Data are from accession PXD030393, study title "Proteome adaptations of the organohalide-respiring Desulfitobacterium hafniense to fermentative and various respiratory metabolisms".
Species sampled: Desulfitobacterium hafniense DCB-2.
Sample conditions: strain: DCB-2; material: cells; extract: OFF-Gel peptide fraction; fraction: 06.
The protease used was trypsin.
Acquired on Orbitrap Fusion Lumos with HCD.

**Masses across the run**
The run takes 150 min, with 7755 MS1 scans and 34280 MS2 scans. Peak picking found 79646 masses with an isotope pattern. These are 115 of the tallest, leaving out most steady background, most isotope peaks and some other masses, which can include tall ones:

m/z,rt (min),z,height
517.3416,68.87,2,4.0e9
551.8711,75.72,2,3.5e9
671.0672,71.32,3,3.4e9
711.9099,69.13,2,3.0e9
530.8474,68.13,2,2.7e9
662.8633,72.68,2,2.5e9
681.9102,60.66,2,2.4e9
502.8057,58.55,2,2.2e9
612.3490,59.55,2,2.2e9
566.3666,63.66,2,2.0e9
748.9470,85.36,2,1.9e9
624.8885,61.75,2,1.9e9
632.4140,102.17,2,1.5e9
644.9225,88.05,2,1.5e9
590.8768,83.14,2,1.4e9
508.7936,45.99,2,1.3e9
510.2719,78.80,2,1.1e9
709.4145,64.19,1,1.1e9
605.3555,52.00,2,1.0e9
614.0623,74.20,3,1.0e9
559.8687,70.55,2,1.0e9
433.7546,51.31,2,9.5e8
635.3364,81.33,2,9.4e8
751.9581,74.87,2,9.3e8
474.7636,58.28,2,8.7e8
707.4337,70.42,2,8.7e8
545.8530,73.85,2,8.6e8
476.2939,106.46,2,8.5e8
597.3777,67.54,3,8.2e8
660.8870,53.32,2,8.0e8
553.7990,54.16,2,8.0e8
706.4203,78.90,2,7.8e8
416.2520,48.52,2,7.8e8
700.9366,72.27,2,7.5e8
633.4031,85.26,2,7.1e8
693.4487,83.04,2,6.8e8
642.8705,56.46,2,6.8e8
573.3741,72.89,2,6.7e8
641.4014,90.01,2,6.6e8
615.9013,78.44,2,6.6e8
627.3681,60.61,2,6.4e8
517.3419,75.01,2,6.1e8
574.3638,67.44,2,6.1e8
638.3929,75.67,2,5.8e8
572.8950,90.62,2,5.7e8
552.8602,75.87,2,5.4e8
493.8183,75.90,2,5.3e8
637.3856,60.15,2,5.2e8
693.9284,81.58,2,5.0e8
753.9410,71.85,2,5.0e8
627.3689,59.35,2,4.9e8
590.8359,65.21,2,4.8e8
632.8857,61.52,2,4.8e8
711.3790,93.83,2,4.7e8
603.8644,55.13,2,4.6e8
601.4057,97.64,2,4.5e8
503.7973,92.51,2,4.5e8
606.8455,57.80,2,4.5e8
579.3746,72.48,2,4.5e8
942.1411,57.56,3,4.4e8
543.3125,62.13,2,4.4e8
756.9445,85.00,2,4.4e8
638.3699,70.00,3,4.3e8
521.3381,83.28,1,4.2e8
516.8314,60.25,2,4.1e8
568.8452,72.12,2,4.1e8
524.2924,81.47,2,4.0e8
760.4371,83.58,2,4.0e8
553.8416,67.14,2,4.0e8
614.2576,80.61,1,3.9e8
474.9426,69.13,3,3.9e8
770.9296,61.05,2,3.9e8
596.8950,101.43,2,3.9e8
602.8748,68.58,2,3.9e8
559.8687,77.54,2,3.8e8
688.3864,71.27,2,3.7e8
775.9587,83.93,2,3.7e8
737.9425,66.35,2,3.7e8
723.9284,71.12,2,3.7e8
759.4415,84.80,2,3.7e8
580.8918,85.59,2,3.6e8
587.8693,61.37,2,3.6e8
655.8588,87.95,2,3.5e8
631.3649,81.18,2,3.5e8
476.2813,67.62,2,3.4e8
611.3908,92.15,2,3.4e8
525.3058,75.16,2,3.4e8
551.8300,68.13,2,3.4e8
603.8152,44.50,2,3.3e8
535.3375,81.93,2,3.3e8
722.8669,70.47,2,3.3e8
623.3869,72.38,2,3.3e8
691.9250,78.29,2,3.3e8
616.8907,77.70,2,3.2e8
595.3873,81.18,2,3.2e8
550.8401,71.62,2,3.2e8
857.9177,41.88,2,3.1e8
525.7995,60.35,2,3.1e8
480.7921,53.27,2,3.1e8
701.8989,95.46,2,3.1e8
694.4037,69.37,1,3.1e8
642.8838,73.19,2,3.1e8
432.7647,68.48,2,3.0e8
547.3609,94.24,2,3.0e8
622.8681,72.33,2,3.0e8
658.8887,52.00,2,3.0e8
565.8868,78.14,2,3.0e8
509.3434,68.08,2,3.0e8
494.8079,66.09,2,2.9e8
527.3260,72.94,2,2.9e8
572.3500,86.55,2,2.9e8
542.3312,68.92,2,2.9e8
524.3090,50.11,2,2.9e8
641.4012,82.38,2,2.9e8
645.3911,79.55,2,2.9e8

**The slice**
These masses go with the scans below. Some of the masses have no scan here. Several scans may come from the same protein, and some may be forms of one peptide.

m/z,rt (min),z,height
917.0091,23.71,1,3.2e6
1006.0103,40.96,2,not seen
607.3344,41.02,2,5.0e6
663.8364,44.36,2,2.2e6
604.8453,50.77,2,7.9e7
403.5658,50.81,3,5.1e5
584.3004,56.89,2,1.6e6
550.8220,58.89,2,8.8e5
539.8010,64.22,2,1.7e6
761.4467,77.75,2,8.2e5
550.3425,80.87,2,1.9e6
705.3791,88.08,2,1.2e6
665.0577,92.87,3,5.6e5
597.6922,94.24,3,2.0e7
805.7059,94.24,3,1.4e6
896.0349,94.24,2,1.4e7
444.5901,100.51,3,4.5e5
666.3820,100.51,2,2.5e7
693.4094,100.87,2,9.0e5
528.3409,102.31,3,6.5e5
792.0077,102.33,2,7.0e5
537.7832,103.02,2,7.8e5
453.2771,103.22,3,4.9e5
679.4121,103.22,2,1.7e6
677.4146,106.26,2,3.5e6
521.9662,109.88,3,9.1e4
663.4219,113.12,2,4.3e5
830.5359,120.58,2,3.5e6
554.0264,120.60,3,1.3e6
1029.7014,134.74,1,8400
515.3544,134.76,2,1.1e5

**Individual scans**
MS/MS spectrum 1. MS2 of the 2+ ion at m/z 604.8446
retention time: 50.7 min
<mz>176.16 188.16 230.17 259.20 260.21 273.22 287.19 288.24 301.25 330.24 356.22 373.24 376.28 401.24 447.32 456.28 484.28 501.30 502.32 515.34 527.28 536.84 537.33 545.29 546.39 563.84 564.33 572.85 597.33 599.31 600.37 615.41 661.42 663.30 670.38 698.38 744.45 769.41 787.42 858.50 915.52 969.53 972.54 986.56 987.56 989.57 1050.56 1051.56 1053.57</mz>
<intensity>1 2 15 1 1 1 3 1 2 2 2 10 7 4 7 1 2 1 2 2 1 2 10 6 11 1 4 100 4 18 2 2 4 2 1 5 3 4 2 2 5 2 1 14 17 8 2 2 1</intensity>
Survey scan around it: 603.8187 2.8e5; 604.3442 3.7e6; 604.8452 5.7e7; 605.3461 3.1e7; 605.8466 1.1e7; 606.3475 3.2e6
Peptide call: (tmt)-GNM(ox)DVAK(tmt), probability 99%
Protein: Tryptophanase (tnaA, Q24Q61)
Fragment annotation:
mz,ion
572.85,prec-CH4SO++
599.31,b4-CH4SO
230.17,whole tag
546.39,y3
373.24,a2
447.32,y2
376.28,y1
698.38,b5-CH4SO
661.42,y4
401.24,b2
769.41,b6-CH4SO
287.19,b1
744.45,y5-CH4SO
663.30,b4
484.28,b3-CH4SO
858.50,y6-CH4SO
259.20,a1

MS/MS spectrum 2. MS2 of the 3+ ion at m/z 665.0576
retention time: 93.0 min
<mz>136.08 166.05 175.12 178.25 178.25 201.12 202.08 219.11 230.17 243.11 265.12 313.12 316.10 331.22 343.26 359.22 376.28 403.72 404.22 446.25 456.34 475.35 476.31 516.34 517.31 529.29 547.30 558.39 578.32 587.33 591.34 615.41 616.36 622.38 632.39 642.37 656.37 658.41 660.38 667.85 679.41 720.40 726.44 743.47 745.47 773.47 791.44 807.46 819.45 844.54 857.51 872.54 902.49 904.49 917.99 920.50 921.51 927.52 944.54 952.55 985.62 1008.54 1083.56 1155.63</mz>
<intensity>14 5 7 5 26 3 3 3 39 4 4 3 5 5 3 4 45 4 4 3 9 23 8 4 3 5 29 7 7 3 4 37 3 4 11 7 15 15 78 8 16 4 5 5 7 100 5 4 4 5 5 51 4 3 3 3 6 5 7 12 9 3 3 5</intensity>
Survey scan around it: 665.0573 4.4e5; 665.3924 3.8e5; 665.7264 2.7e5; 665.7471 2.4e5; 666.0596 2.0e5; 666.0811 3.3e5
Peptide call: (tmt)-ESTLLVLSNQGM(ox)VK(tmt), probability 99%
Protein: Transcriptional regulator, Crp/Fnr family (Dhaf_3071, B8G033)
Fragment annotation:
mz,ion
773.47,b5
660.38,b4
872.54,b6
376.28,y1
230.17,whole tag
615.41,y4-CH4SO
547.30,b3
475.35,y2
679.41,y4
632.39,a4
985.62,b7
642.37,b4-H2O
558.39,y3-CH4SO
745.47,a5
944.54,y7-CH4SO
921.51,y6
529.29,b3-H2O
331.22,a1
857.51,y6-CH4SO
743.47,y5-CH4SO
844.54,a6
622.38,y3
359.22,b1
243.11,int NQ
807.46,y5
201.12,int LS
202.08,int SN
1008.54,y7
446.25,b2
904.49,y6-NH3

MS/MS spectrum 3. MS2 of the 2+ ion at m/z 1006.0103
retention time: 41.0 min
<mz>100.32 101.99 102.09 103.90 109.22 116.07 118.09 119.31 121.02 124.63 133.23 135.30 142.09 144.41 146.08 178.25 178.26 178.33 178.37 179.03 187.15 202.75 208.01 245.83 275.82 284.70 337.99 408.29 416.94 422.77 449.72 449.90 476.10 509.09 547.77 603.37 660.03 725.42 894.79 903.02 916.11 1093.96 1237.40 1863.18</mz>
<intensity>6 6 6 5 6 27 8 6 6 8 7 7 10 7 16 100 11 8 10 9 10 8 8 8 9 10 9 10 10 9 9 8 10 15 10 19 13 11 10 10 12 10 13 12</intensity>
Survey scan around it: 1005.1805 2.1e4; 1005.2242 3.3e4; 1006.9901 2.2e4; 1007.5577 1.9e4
Peptide call: no peptide assigned

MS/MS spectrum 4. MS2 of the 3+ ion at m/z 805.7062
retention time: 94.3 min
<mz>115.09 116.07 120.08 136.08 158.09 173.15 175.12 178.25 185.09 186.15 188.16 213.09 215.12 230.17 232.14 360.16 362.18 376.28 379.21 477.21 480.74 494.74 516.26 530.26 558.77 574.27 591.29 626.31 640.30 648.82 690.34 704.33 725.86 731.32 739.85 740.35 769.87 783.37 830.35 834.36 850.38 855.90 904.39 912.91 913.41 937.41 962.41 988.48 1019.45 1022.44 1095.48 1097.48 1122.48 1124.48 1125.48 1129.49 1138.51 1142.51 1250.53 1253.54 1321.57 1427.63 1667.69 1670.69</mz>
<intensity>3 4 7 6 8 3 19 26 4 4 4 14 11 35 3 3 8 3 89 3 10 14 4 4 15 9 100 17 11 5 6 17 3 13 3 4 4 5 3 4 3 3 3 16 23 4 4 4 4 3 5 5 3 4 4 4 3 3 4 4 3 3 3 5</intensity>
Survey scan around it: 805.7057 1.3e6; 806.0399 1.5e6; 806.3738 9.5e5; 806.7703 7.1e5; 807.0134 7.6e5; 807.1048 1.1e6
Peptide call: unknown

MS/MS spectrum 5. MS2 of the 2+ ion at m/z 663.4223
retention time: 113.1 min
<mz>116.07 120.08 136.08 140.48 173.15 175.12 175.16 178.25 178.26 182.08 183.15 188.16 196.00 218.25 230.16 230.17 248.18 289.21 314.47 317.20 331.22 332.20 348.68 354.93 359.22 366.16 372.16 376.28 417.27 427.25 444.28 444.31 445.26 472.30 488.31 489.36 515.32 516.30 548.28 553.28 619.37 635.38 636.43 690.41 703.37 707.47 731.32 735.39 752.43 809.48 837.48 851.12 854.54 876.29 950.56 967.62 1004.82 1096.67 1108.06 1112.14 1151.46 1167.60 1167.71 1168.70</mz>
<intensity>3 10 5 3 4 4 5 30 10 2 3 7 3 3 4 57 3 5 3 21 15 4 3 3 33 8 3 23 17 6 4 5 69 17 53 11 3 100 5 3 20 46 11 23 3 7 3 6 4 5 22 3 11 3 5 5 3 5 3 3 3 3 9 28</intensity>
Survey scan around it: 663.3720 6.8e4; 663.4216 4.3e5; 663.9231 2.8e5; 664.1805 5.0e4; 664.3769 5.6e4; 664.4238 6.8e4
Peptide call: (tmt)-ELFAFIK(tmt), probability 99%
Protein: Uroporphyrinogen-III decarboxylase-like protein (Dhaf_2640, B8FW54)
Fragment annotation:
mz,ion
230.17,whole tag
359.22,b1
376.28,y1
690.41,b4
837.48,b5
619.37,b3
472.30,b2
331.22,a1
854.54,y5
489.36,y2
636.43,y3
120.08,immonium F
707.47,y4
967.62,y6
950.56,b6
444.31,a2
809.48,a5
332.20,int LFA

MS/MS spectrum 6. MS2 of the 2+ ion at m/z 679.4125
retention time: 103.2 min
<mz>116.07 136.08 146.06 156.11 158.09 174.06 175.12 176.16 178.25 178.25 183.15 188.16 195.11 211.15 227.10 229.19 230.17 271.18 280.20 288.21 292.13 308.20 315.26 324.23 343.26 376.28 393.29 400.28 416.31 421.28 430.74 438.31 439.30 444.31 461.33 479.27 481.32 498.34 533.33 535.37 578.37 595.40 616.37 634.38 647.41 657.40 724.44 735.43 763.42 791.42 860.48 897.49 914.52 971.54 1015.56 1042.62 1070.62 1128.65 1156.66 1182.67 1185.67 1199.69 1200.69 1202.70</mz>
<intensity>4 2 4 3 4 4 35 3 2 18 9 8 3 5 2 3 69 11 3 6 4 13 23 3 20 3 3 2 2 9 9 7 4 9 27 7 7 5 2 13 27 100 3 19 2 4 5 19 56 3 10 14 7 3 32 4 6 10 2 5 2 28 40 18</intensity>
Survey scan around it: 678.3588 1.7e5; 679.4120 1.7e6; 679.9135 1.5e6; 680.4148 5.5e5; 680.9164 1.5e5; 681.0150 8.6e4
Peptide call: (tmt)-ITW(kyn)EPPILR, probability 90%
Protein: Tryptophanase (tnaA, Q24Q61)
Fragment annotation:
mz,ion
595.40,y5
230.17,whole tag
763.42,b4
175.12,y1
1015.56,y8
578.37,y5-NH3
315.26,a1
343.26,b1
735.43,a4
634.38,b3
897.49,y7-NH3
308.20,int PPI
271.18,y2-NH3
860.48,b5
421.28,int PPIL
444.31,b2
183.15,int PI-CO
914.52,y7
481.32,y4-NH3
1070.62,b7
288.21,y2
211.15,int PI
498.34,y4
724.44,y6
292.13,int TW(kyn)
1042.62,a7
158.09,y1-NH3
195.11,int PP
324.23,int PIL
616.37,b3-H2O
227.10,int EP
416.31,a2

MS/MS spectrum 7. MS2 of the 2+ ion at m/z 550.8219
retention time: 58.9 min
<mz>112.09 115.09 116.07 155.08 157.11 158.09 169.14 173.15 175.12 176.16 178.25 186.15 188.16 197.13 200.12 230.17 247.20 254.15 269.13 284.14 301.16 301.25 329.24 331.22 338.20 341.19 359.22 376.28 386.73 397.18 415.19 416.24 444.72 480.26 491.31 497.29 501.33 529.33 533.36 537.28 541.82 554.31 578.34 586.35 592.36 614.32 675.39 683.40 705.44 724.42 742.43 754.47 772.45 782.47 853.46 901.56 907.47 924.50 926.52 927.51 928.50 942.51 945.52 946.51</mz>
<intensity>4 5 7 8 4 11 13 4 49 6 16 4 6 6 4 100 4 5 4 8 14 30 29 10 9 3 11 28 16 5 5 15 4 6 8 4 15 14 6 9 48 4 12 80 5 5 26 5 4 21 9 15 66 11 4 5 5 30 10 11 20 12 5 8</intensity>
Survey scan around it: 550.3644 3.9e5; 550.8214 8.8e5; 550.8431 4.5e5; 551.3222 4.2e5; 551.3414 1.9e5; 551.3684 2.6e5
Peptide call: unassigned

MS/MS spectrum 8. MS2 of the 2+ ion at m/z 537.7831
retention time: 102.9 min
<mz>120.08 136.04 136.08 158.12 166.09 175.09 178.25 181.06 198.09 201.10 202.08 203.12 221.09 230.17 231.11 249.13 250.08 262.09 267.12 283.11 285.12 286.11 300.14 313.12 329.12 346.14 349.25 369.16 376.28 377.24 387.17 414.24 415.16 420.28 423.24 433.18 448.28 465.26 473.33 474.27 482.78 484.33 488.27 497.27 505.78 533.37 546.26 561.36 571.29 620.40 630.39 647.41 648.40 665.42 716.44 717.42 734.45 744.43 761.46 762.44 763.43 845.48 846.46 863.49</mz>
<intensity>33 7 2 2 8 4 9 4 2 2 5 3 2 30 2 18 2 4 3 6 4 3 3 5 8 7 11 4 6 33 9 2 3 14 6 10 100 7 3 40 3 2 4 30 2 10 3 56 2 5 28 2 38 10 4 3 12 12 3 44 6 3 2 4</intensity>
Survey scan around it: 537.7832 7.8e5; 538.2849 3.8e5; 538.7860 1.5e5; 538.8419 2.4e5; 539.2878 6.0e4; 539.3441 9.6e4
Peptide call: (tmt)-FAISNM(ox)F, probability 99%
Protein: Tryptophanase (tnaA, Q24Q61)
Fragment annotation:
mz,ion
448.28,b2
561.36,b3
762.44,b5
648.40,b4
377.24,b1
120.08,immonium F
230.17,whole tag
630.39,b4-H2O
249.13,y2-CH4SO
420.28,a2
744.43,b5-H2O
734.45,a5
349.25,a1
533.37,a3
166.09,y1
313.12,y2
202.08,int SN
620.40,a4
262.09,int NM(ox)
845.48,b6-CH4SO
505.78,prec-CH4SO++

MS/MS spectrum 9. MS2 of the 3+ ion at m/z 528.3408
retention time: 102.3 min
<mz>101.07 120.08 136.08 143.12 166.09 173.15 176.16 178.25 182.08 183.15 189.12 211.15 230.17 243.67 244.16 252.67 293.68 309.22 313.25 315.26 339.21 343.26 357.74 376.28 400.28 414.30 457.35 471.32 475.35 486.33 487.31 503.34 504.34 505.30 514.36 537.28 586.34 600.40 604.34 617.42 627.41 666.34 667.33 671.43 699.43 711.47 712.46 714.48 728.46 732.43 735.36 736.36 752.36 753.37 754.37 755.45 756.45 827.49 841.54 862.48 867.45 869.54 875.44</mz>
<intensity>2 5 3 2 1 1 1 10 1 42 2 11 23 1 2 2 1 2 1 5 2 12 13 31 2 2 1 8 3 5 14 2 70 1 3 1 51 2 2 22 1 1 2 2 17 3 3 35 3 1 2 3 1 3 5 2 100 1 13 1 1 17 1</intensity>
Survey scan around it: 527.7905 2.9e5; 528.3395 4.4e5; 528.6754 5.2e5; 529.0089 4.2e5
Peptide call: (tmt)-LQDLGIPIQK(tmt), probability 99%
Protein: PHP domain protein (Dhaf_3099, B8G061)
Fragment annotation:
mz,ion
756.45,b5
504.34,y2
586.34,b3
183.15,int IP-CO
714.48,y4
376.28,y1
230.17,whole tag
617.42,y3
699.43,b4
869.54,b6
487.31,y2-NH3
841.54,a6
357.74,y4++
343.26,b1
211.15,int IP
471.32,b2
315.26,a1
486.33,y2-H2O
728.46,a5
339.21,int PIQ
309.22,y3++
671.43,a4
244.16,y2-NH3++
101.07,immonium Q
600.40,y3-NH3
252.67,y2++

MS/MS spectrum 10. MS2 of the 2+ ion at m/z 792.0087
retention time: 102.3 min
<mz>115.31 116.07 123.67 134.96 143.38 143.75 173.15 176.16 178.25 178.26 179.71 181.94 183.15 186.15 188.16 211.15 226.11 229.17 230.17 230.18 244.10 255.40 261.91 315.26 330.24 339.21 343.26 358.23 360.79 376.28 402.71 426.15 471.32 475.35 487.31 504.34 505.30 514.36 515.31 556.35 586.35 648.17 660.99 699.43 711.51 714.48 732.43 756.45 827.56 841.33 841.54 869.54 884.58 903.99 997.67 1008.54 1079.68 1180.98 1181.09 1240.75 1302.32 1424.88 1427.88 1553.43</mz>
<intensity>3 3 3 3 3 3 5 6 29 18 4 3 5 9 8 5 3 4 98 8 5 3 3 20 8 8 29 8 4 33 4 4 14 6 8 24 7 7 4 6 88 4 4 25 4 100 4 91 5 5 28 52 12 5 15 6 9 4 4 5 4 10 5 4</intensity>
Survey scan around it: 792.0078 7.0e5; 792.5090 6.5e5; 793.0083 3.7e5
Same neutral mass as scan 9, at another charge and at about the same time. Shared peaks include scan 9's b2, b3, b4, b5, b6, y1, y2 and y4.
Peptide call: (tmt)-LQDLGIPIQK(tmt), probability 99%
Protein: PHP domain protein (Dhaf_3099, B8G061)
Fragment annotation:
mz,ion
714.48,y4
230.17,whole tag
756.45,b5
586.35,b3
869.54,b6
376.28,y1
343.26,b1
841.54,a6
699.43,b4
504.34,y2
315.26,a1
997.67,y7
471.32,b2
884.58,y6
1079.68,b8
339.21,int PIQ
487.31,y2-NH3
211.15,int IP
827.56,y5
244.10,int QD
1240.75,y9
183.15,int IP-CO

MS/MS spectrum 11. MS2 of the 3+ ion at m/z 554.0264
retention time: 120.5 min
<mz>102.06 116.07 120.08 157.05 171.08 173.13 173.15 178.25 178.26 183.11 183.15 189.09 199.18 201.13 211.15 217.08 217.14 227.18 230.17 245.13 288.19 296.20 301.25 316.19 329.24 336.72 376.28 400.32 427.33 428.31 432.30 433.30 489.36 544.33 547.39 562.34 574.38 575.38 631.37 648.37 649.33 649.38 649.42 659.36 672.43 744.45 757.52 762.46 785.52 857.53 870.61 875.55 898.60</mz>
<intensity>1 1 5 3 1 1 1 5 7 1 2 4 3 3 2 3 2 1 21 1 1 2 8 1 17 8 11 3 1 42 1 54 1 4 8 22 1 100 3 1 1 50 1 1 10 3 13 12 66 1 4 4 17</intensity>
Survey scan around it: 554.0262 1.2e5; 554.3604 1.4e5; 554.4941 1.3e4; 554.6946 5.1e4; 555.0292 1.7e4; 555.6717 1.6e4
Peptide call: (tmt)-VVFPLLLSEGK(tmt), probability 99%
Protein: Tryptophanase (tnaA, Q24Q61)
Fragment annotation:
mz,ion
575.38,b3
785.52,b5
433.30,y2
649.38,y4
428.31,b2
562.34,y3
230.17,whole tag
329.24,b1
898.60,b6
757.52,a5
762.46,y5
376.28,y1
672.43,b4
301.25,a1
547.39,a3
120.08,immonium F
870.61,a6
875.55,y6
189.09,int SE-CO
544.33,y3-H2O
631.37,y4-H2O
199.18,int LL-CO
217.08,int SE
400.32,a2
744.45,y5-H2O
201.13,int LS
211.15,int PL
183.15,int PL-CO
217.14,int FP-CO
173.13,int LS-CO
245.13,int FP
183.11,int LS-H2O
857.53,y6-H2O
316.19,y4-H2O++
102.06,immonium E
227.18,int LL

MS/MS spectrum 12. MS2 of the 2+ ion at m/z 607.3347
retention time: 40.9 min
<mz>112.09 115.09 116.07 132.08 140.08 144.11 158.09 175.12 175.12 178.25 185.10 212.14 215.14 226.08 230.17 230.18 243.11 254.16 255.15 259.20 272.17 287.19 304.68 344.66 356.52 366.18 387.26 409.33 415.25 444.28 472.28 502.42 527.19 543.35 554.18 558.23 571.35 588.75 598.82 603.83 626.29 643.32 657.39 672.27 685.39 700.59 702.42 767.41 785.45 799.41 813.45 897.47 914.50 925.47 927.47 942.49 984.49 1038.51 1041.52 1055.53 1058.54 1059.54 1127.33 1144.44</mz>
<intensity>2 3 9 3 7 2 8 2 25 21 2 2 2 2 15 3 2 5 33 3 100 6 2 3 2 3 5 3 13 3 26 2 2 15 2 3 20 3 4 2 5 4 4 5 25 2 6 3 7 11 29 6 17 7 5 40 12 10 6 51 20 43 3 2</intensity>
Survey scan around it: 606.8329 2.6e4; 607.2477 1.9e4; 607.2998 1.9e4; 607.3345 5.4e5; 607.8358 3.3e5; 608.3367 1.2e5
Peptide call: (tmt)-GQGVNQEPR, probability 99%
Protein: Glycolate oxidase iron-sulfur subunit (Dhaf_4517, B8FWM0)
Fragment annotation:
mz,ion
272.17,y2
942.49,b7
255.15,y2-NH3
813.45,b6
472.28,b3
175.12,y1
685.39,b5
571.35,b4
914.50,a7
230.17,whole tag
543.35,a4
415.25,b2
799.41,y7
158.09,y1-NH3
785.45,a6
925.47,b7-NH3
287.19,b1
927.47,y8
254.16,y2-H2O
626.29,y5-NH3
387.26,a2
598.82,prec-NH3++
657.39,a5
643.32,y5
444.28,a3
259.20,a1
112.09,immonium R-NH3
243.11,int NQ

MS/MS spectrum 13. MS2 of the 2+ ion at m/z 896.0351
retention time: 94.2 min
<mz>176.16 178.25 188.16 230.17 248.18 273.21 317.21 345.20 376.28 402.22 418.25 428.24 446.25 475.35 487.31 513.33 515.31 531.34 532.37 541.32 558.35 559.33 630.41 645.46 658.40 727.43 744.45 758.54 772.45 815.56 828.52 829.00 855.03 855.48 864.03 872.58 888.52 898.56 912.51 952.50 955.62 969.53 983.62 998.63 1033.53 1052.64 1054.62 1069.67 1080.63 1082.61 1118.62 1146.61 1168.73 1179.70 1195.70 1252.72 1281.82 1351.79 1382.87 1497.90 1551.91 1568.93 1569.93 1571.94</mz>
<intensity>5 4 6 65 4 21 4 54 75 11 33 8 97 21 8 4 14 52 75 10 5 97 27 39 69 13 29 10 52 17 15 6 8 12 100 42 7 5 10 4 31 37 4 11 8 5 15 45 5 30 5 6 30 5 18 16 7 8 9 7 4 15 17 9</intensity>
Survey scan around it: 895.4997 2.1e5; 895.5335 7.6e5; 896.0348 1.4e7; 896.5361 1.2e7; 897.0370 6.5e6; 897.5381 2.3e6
Peptide call: (tmt)-DTIVNM(ox)GGLLGVK(tmt), probability 99%
Protein: Tryptophanase (tnaA, Q24Q61)
Fragment annotation:
mz,ion
864.03,prec-CH4SO++
559.33,b3
446.25,b2
532.37,y3
376.28,y1
658.40,b4
230.17,whole tag
345.20,b1
531.34,a3
772.45,b5
1069.67,y9-CH4SO
872.58,y7
645.46,y4
969.53,b8-CH4SO
418.25,a2
955.62,y8-CH4SO
1168.73,y10-CH4SO
1082.61,b9-CH4SO
744.45,a5
630.41,a4
475.35,y2
1195.70,b10-CH4SO
815.56,y6
1252.72,b11-CH4SO
855.48,b6-CH4SO
758.54,y5
541.32,b3-H2O
912.51,b7-CH4SO
1382.87,y12-CH4SO
428.24,b2-H2O
1351.79,b12-CH4SO
1033.53,b8
1281.82,y11-CH4SO
1146.61,b9
1118.62,a9
317.21,a1

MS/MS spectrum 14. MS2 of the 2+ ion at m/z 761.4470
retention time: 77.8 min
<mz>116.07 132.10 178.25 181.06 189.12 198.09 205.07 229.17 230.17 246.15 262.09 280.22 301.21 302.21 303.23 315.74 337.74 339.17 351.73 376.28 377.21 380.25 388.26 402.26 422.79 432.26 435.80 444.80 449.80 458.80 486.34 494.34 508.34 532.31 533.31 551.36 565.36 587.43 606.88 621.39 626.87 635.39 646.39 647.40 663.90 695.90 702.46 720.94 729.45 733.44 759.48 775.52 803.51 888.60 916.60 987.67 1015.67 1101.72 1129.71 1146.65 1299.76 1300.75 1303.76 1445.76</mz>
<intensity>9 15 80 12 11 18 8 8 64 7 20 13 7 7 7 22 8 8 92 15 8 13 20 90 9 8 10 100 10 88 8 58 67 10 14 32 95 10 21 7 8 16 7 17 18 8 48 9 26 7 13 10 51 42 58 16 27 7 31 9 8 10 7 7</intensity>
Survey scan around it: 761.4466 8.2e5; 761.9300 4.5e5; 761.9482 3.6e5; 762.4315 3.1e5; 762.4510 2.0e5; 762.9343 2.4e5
Peptide call: (tmt)-K(tmt)DTIVNM(ox)GGL, probability 99%
Protein: Tryptophanase (tnaA, Q24Q61)
Fragment annotation:
mz,ion
565.36,b6++
508.34,b5++
230.17,whole tag
916.60,b4
803.51,b3
702.46,b2
888.60,a4
1129.71,b6
1015.67,b5
729.45,prec-CH4SO++
262.09,int M(ox)GG
987.67,a5
132.10,y1
189.12,y2
587.43,b1
775.52,a3
695.90,b9++
1101.72,a6
246.15,y3

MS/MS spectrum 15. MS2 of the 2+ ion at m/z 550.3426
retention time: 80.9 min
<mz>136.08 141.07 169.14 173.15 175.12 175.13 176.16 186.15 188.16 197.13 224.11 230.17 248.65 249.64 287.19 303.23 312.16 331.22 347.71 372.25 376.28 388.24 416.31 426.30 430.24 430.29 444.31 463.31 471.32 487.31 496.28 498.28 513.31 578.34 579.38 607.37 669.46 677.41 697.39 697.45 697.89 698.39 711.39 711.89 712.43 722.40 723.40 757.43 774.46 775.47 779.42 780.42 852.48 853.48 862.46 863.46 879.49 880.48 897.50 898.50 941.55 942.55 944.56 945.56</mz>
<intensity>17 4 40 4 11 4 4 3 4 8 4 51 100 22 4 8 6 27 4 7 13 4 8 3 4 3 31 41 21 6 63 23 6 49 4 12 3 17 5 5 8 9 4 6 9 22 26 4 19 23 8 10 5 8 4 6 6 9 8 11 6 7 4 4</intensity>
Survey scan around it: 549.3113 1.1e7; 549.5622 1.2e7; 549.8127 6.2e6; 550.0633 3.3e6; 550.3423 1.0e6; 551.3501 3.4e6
Peptide call: (tmt)-ISGPLLDR, probability 90%
Protein: Mg chelatase, subunit ChlI (Dhaf_3733, B8FRI9)
Fragment annotation:
mz,ion
230.17,whole tag
175.12,y1
487.31,b3
697.45,b5
757.43,y7
430.29,b2
669.46,a5

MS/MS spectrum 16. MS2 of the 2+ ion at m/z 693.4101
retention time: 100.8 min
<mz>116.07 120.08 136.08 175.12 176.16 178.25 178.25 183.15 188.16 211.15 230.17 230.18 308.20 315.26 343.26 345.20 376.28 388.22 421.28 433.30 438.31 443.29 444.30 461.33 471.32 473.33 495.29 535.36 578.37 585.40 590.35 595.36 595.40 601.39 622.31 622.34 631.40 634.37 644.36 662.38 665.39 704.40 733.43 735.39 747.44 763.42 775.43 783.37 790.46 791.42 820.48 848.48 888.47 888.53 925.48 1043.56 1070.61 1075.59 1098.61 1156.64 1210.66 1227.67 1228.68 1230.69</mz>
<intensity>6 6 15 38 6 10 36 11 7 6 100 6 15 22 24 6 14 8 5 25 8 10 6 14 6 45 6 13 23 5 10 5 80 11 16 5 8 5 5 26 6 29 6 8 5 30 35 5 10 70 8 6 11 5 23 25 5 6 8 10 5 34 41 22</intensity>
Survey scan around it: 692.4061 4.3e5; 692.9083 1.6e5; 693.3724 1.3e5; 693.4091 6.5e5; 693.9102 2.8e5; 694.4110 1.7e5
Relative to scan 6, this peptide measures about 28.00 Da heavier. The peaks in common include that scan's b1, b2, y1 and y5. Shifted by that mass: scan 6's b3 to 662.38, b4 to 791.42, b5 to 888.47, b7 to 1098.61, y8 to 1043.56.
Peptide call: (tmt)-ITW(diox)EPPILR, probability 90%
Protein: Tryptophanase (tnaA, Q24Q61)
Fragment annotation:
mz,ion
230.17,whole tag
595.40,y5
791.42,b4
175.12,y1
763.42,a4
662.38,b3
1043.56,y8
343.26,b1
578.37,y5-NH3
925.48,y7-NH3
315.26,a1
308.20,int PPI
888.47,b5
1098.61,b7
444.30,b2
421.28,int PPIL
644.36,b3-H2O
1070.61,a7

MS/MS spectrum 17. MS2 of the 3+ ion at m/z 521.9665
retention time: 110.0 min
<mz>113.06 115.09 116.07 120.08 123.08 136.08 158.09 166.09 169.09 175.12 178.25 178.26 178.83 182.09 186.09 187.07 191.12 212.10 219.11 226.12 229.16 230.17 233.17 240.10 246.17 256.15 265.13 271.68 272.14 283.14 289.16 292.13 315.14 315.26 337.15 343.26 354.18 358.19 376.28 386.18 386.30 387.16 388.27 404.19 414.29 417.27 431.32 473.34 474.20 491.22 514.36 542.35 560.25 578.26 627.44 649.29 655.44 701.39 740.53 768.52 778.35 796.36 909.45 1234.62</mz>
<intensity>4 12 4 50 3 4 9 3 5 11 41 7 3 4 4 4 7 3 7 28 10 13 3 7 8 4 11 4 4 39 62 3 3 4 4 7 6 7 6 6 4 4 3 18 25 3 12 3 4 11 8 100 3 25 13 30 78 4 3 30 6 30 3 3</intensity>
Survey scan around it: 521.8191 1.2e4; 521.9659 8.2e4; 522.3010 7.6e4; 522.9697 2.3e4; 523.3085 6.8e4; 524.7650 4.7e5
Peptide call: (tmt)-LAQLLFASSN(deam)GGR, probability 99%
Protein: Transcriptional regulator, Crp/Fnr family (Dhaf_1507, B8FP34)
Fragment annotation:
mz,ion
542.35,b3
655.44,b4
289.16,y3
120.08,immonium F
768.52,b5
796.36,y8
649.29,y7
414.29,b2
578.26,y6
404.19,y4
627.44,a4
230.17,whole tag
175.12,y1
491.22,y5
158.09,y1-NH3
514.36,a3
191.12,int FA-CO
343.26,b1
219.11,int FA
386.18,y4-H2O
778.35,y8-H2O
315.26,a1
386.30,a2
387.16,y4-NH3
272.14,y3-NH3
474.20,y5-NH3
909.45,y9
740.53,a5
560.25,y6-H2O

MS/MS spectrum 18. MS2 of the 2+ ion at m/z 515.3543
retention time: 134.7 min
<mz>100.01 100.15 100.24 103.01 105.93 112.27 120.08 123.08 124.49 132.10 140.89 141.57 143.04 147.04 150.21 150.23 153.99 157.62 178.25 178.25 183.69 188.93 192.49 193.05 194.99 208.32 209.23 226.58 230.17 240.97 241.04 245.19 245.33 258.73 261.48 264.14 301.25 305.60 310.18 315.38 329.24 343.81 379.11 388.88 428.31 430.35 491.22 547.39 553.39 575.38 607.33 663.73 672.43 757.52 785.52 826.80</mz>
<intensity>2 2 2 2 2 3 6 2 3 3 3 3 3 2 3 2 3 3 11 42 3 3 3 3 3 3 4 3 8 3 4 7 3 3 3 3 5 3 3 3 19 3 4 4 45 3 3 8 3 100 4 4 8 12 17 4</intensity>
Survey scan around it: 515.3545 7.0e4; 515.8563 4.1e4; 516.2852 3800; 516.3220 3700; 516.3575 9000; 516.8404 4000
Compared with scan 11, the neutral mass is about 630.36 Da lighter. Shared peaks include scan 11's b1, b2, b3, b4 and b5. Shifted by that mass: that scan's y5 to 132.10 (y1 here), y6 to 245.19 (y2 here).
Peptide call: (tmt)-VVFPLLL, probability 98%
Protein: Tryptophanase (tnaA, Q24Q61)
Fragment annotation:
mz,ion
575.38,b3
428.31,b2
329.24,b1
785.52,b5
757.52,a5
547.39,a3
672.43,b4
230.17,whole tag
245.19,y2
120.08,immonium F
301.25,a1
132.10,y1

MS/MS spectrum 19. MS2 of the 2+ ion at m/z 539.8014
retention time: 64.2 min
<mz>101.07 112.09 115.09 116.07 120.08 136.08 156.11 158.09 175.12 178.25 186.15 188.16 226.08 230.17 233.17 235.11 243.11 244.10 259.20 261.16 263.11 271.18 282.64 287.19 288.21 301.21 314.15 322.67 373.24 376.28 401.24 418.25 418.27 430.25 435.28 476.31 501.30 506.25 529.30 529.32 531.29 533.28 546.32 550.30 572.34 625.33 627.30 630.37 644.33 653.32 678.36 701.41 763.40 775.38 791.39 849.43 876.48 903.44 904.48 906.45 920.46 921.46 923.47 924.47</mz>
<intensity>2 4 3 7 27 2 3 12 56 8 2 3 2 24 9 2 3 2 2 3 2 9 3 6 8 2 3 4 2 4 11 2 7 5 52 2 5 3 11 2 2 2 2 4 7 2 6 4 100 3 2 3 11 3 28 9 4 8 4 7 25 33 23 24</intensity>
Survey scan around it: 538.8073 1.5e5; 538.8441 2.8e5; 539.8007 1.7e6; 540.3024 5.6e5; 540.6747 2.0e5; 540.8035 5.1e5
Peptide call: (tmt)-GNQDFLR, probability 99%
Protein: Sigma54 specific transcriptional regulator, Fis family (Dhaf_0306, B8G0V4)
Fragment annotation:
mz,ion
644.33,b4
175.12,y1
435.28,y3
791.39,b5
120.08,immonium F
230.17,whole tag
158.09,y1-NH3
401.24,b2
529.30,b3
763.40,a5
271.18,y2-NH3
233.17,int FL-CO
288.21,y2
627.30,b4-NH3
287.19,b1
501.30,a3
876.48,a6
550.30,y4
904.48,b6
112.09,immonium R-NH3
261.16,int FL
775.38,y6-NH3
243.11,int NQ
418.25,y3-NH3
373.24,a2
531.29,prec-NH3++
244.10,int QD
101.07,immonium Q
533.28,y4-NH3
678.36,y5
263.11,int DF
235.11,int DF-CO
259.20,a1

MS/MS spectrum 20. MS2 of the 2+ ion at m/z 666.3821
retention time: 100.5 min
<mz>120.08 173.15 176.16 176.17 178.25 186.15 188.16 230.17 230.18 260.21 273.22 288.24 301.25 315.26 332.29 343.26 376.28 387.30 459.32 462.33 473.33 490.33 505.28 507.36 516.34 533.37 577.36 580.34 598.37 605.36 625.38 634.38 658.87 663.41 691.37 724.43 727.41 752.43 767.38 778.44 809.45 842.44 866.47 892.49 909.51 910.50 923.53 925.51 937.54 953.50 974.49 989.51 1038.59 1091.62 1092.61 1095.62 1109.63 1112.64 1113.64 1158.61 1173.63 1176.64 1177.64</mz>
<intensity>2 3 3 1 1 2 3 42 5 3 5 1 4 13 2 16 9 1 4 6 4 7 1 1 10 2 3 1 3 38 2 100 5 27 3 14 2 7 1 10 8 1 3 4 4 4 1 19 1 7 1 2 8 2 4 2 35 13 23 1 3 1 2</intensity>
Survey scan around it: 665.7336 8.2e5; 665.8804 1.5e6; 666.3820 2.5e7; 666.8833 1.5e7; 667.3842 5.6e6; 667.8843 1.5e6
Peptide call: (tmt)-LFDFGM(ox)K(tmt), probability 99%
Protein: Glycolate oxidase iron-sulfur subunit (Dhaf_4517, B8FWM0)
Fragment annotation:
mz,ion
634.38,prec-CH4SO++
230.17,whole tag
605.36,b3
663.41,y4-CH4SO
925.51,y6-CH4SO
343.26,b1
724.43,a4
315.26,a1
778.44,y5-CH4SO
516.34,y3-CH4SO
376.28,y1
809.45,b5
490.33,b2
752.43,b4
462.33,a2
459.32,y2-CH4SO
892.49,b6-CH4SO
577.36,a3
727.41,y4
120.08,immonium F
989.51,y6
580.34,y3
842.44,y5

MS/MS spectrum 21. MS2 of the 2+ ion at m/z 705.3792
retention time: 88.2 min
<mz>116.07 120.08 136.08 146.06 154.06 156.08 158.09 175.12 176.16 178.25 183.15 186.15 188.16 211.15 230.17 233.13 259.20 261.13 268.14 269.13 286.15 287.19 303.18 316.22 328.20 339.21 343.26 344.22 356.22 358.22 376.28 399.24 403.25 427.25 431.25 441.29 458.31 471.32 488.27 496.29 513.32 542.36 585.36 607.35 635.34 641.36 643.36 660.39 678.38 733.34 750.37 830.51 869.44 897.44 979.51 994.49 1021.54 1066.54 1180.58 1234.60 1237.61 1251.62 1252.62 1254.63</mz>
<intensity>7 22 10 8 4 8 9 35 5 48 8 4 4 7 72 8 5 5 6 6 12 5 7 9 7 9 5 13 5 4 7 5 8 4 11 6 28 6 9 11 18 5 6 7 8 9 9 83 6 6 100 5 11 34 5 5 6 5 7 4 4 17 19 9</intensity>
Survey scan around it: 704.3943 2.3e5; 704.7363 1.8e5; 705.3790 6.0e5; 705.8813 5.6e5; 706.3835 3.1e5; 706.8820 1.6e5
Peptide call: (tmt)-NSGFDFPLQR, probability 99%
Protein: Mg chelatase, subunit ChlI (Dhaf_3733, B8FRI9)
Fragment annotation:
mz,ion
750.37,b5
660.39,y5
230.17,whole tag
175.12,y1
897.44,b6
120.08,immonium F
513.32,y4
344.22,b1
286.15,y2-NH3
431.25,b2
496.29,y4-NH3
869.44,a6
339.21,int PLQ
316.22,a1
643.36,y5-NH3
158.09,y1-NH3
488.27,b3
635.34,b4
183.15,int PL-CO
403.25,a2
607.35,a4
211.15,int PL
303.18,y2
733.34,b5-NH3
1066.54,y9
979.51,y8
994.49,b7
399.24,y3-NH3
358.22,int FPL

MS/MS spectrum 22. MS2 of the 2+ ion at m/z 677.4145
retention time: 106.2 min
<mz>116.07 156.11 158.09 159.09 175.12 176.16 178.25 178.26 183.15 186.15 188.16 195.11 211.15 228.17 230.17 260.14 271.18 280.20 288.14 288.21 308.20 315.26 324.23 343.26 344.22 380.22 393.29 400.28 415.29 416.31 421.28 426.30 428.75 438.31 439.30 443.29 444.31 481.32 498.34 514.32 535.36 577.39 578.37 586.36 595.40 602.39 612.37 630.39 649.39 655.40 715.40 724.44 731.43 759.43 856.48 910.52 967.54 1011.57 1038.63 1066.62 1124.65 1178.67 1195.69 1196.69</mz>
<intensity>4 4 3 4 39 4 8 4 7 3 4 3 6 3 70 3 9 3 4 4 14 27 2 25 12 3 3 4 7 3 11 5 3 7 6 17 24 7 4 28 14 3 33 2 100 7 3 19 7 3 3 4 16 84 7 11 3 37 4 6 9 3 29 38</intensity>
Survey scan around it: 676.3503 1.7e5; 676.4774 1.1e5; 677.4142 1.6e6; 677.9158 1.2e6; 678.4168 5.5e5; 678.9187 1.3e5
Relative to scan 6, this peptide measures about 4.00 Da lighter. The peaks in common include scan 6's b1, b2, y1, y2, y4, y5 and y6. Moved by the same mass: scan 6's b3 to 630.39, b4 to 759.43, b5 to 856.48, b7 to 1066.62, y7 to 910.52.
Peptide call: (tmt)-ITWEPPILR, probability 99%
Protein: Tryptophanase (tnaA, Q24Q61)
Fragment annotation:
mz,ion
595.40,y5
759.43,b4
230.17,whole tag
175.12,y1
1011.57,y8
578.37,y5-NH3
315.26,a1
343.26,b1
444.31,b2
630.39,b3
731.43,a4
308.20,int PPI
910.52,y7
421.28,int PPIL
271.18,y2-NH3
481.32,y4-NH3
856.48,b5
602.39,a3
183.15,int PI-CO
211.15,int PI
1066.62,b7
426.30,b2-H2O
724.44,y6
288.21,y2
288.14,int TW
498.34,y4
1038.63,a7
159.09,immonium W
158.09,y1-NH3
612.37,b3-H2O
260.14,int TW-CO
195.11,int PP
416.31,a2
324.23,int PIL

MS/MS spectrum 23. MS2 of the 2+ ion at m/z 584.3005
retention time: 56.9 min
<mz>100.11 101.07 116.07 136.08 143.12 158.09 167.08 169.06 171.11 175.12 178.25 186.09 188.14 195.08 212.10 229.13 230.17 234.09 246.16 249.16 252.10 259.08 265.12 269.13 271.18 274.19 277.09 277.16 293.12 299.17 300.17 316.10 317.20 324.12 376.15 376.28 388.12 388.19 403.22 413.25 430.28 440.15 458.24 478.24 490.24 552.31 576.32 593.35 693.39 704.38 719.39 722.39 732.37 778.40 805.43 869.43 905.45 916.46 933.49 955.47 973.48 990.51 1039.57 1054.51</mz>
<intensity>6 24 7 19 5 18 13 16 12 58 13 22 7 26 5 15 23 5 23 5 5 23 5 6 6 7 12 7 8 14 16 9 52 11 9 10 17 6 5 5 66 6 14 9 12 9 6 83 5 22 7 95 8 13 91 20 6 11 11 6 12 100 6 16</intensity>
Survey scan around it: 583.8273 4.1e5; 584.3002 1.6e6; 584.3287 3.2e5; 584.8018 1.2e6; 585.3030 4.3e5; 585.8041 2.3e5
Peptide call: IGQM(ox)EYLAAR, probability 99%
Protein: Tryptophanase (tnaA, Q24Q61)
Fragment annotation:
mz,ion
990.51,y9-CH4SO
722.39,y6
805.43,y7-CH4SO
593.35,y5
430.28,y4
175.12,y1
317.20,y3
101.07,immonium Q
246.16,y2
259.08,int M(ox)E-H2O
704.38,y6-H2O
186.09,int GQ
869.43,y7
136.08,immonium Y
158.09,y1-NH3
1054.51,y9
300.17,y3-NH3
229.13,y2-NH3
299.17,b3
490.24,y8-H2O++
277.09,int M(ox)E
171.11,b2
933.49,y8-CH4SO
293.12,int EY
277.16,int YL
440.15,int M(ox)EY
576.32,y5-NH3
271.18,a3
143.12,a2
413.25,y4-NH3
249.16,int YL-CO
265.12,int EY-CO

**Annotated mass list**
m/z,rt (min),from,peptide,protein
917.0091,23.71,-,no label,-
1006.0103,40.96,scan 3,no label,-
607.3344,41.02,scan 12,(tmt)-GQGVNQEPR,Glycolate oxidase iron-sulfur subunit (B8FWM0)
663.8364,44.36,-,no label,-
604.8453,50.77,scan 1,(tmt)-GNM(ox)DVAK(tmt),tnaA
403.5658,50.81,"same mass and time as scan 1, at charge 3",(tmt)-GNM(ox)DVAK(tmt),tnaA
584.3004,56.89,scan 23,IGQM(ox)EYLAAR,tnaA
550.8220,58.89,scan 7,no label,-
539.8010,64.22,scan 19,(tmt)-GNQDFLR,"Sigma54 specific transcriptional regulator, Fis family (B8G0V4)"
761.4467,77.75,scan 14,(tmt)-K(tmt)DTIVNM(ox)GGL,tnaA
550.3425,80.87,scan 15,(tmt)-ISGPLLDR,"Mg chelatase, subunit ChlI (B8FRI9)"
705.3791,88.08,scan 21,(tmt)-NSGFDFPLQR,"Mg chelatase, subunit ChlI (B8FRI9)"
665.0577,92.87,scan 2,(tmt)-ESTLLVLSNQGM(ox)VK(tmt),"Transcriptional regulator, Crp/Fnr family (B8G033)"
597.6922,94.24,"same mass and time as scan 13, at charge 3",(tmt)-DTIVNM(ox)GGLLGVK(tmt),tnaA
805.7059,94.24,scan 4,no label,-
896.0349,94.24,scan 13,(tmt)-DTIVNM(ox)GGLLGVK(tmt),tnaA
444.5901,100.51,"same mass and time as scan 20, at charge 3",(tmt)-LFDFGM(ox)K(tmt),Glycolate oxidase iron-sulfur subunit (B8FWM0)
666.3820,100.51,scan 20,(tmt)-LFDFGM(ox)K(tmt),Glycolate oxidase iron-sulfur subunit (B8FWM0)
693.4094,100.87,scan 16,(tmt)-ITW(diox)EPPILR,tnaA
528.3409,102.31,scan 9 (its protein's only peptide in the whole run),(tmt)-LQDLGIPIQK(tmt),PHP domain protein (B8G061) (rests on one peptide)
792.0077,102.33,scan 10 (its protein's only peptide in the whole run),(tmt)-LQDLGIPIQK(tmt),PHP domain protein (B8G061) (rests on one peptide)
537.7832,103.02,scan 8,(tmt)-FAISNM(ox)F,tnaA
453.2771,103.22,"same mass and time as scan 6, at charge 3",(tmt)-ITW(kyn)EPPILR,tnaA
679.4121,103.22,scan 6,(tmt)-ITW(kyn)EPPILR,tnaA
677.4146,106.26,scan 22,(tmt)-ITWEPPILR,tnaA
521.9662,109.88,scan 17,(tmt)-LAQLLFASSN(deam)GGR,"Transcriptional regulator, Crp/Fnr family (B8FP34)"
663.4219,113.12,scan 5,(tmt)-ELFAFIK(tmt),Uroporphyrinogen-III decarboxylase-like protein (B8FW54)
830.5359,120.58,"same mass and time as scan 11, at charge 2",(tmt)-VVFPLLLSEGK(tmt),tnaA
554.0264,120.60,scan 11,(tmt)-VVFPLLLSEGK(tmt),tnaA
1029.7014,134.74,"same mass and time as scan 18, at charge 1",(tmt)-VVFPLLL,tnaA
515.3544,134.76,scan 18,(tmt)-VVFPLLL,tnaA

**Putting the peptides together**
- Scans 1, 6, 8, 11, 13, 14, 16, 18, 22 and 23: 8 peptides of Tryptophanase (tnaA, Q24Q61). These scans cover residues 112-129, 163-169, 264-277, 328-337 and 449-457 of its 467 residues.
- Scans 12 and 20: 2 peptides of Glycolate oxidase iron-sulfur subunit (Dhaf_4517, B8FWM0). These scans cover residues 117-123 and 325-333 of its 434 residues.
- Scans 15 and 21: 2 peptides of Mg chelatase, subunit ChlI (Dhaf_3733, B8FRI9). These scans cover residues 54-63 and 377-384 of its 507 residues.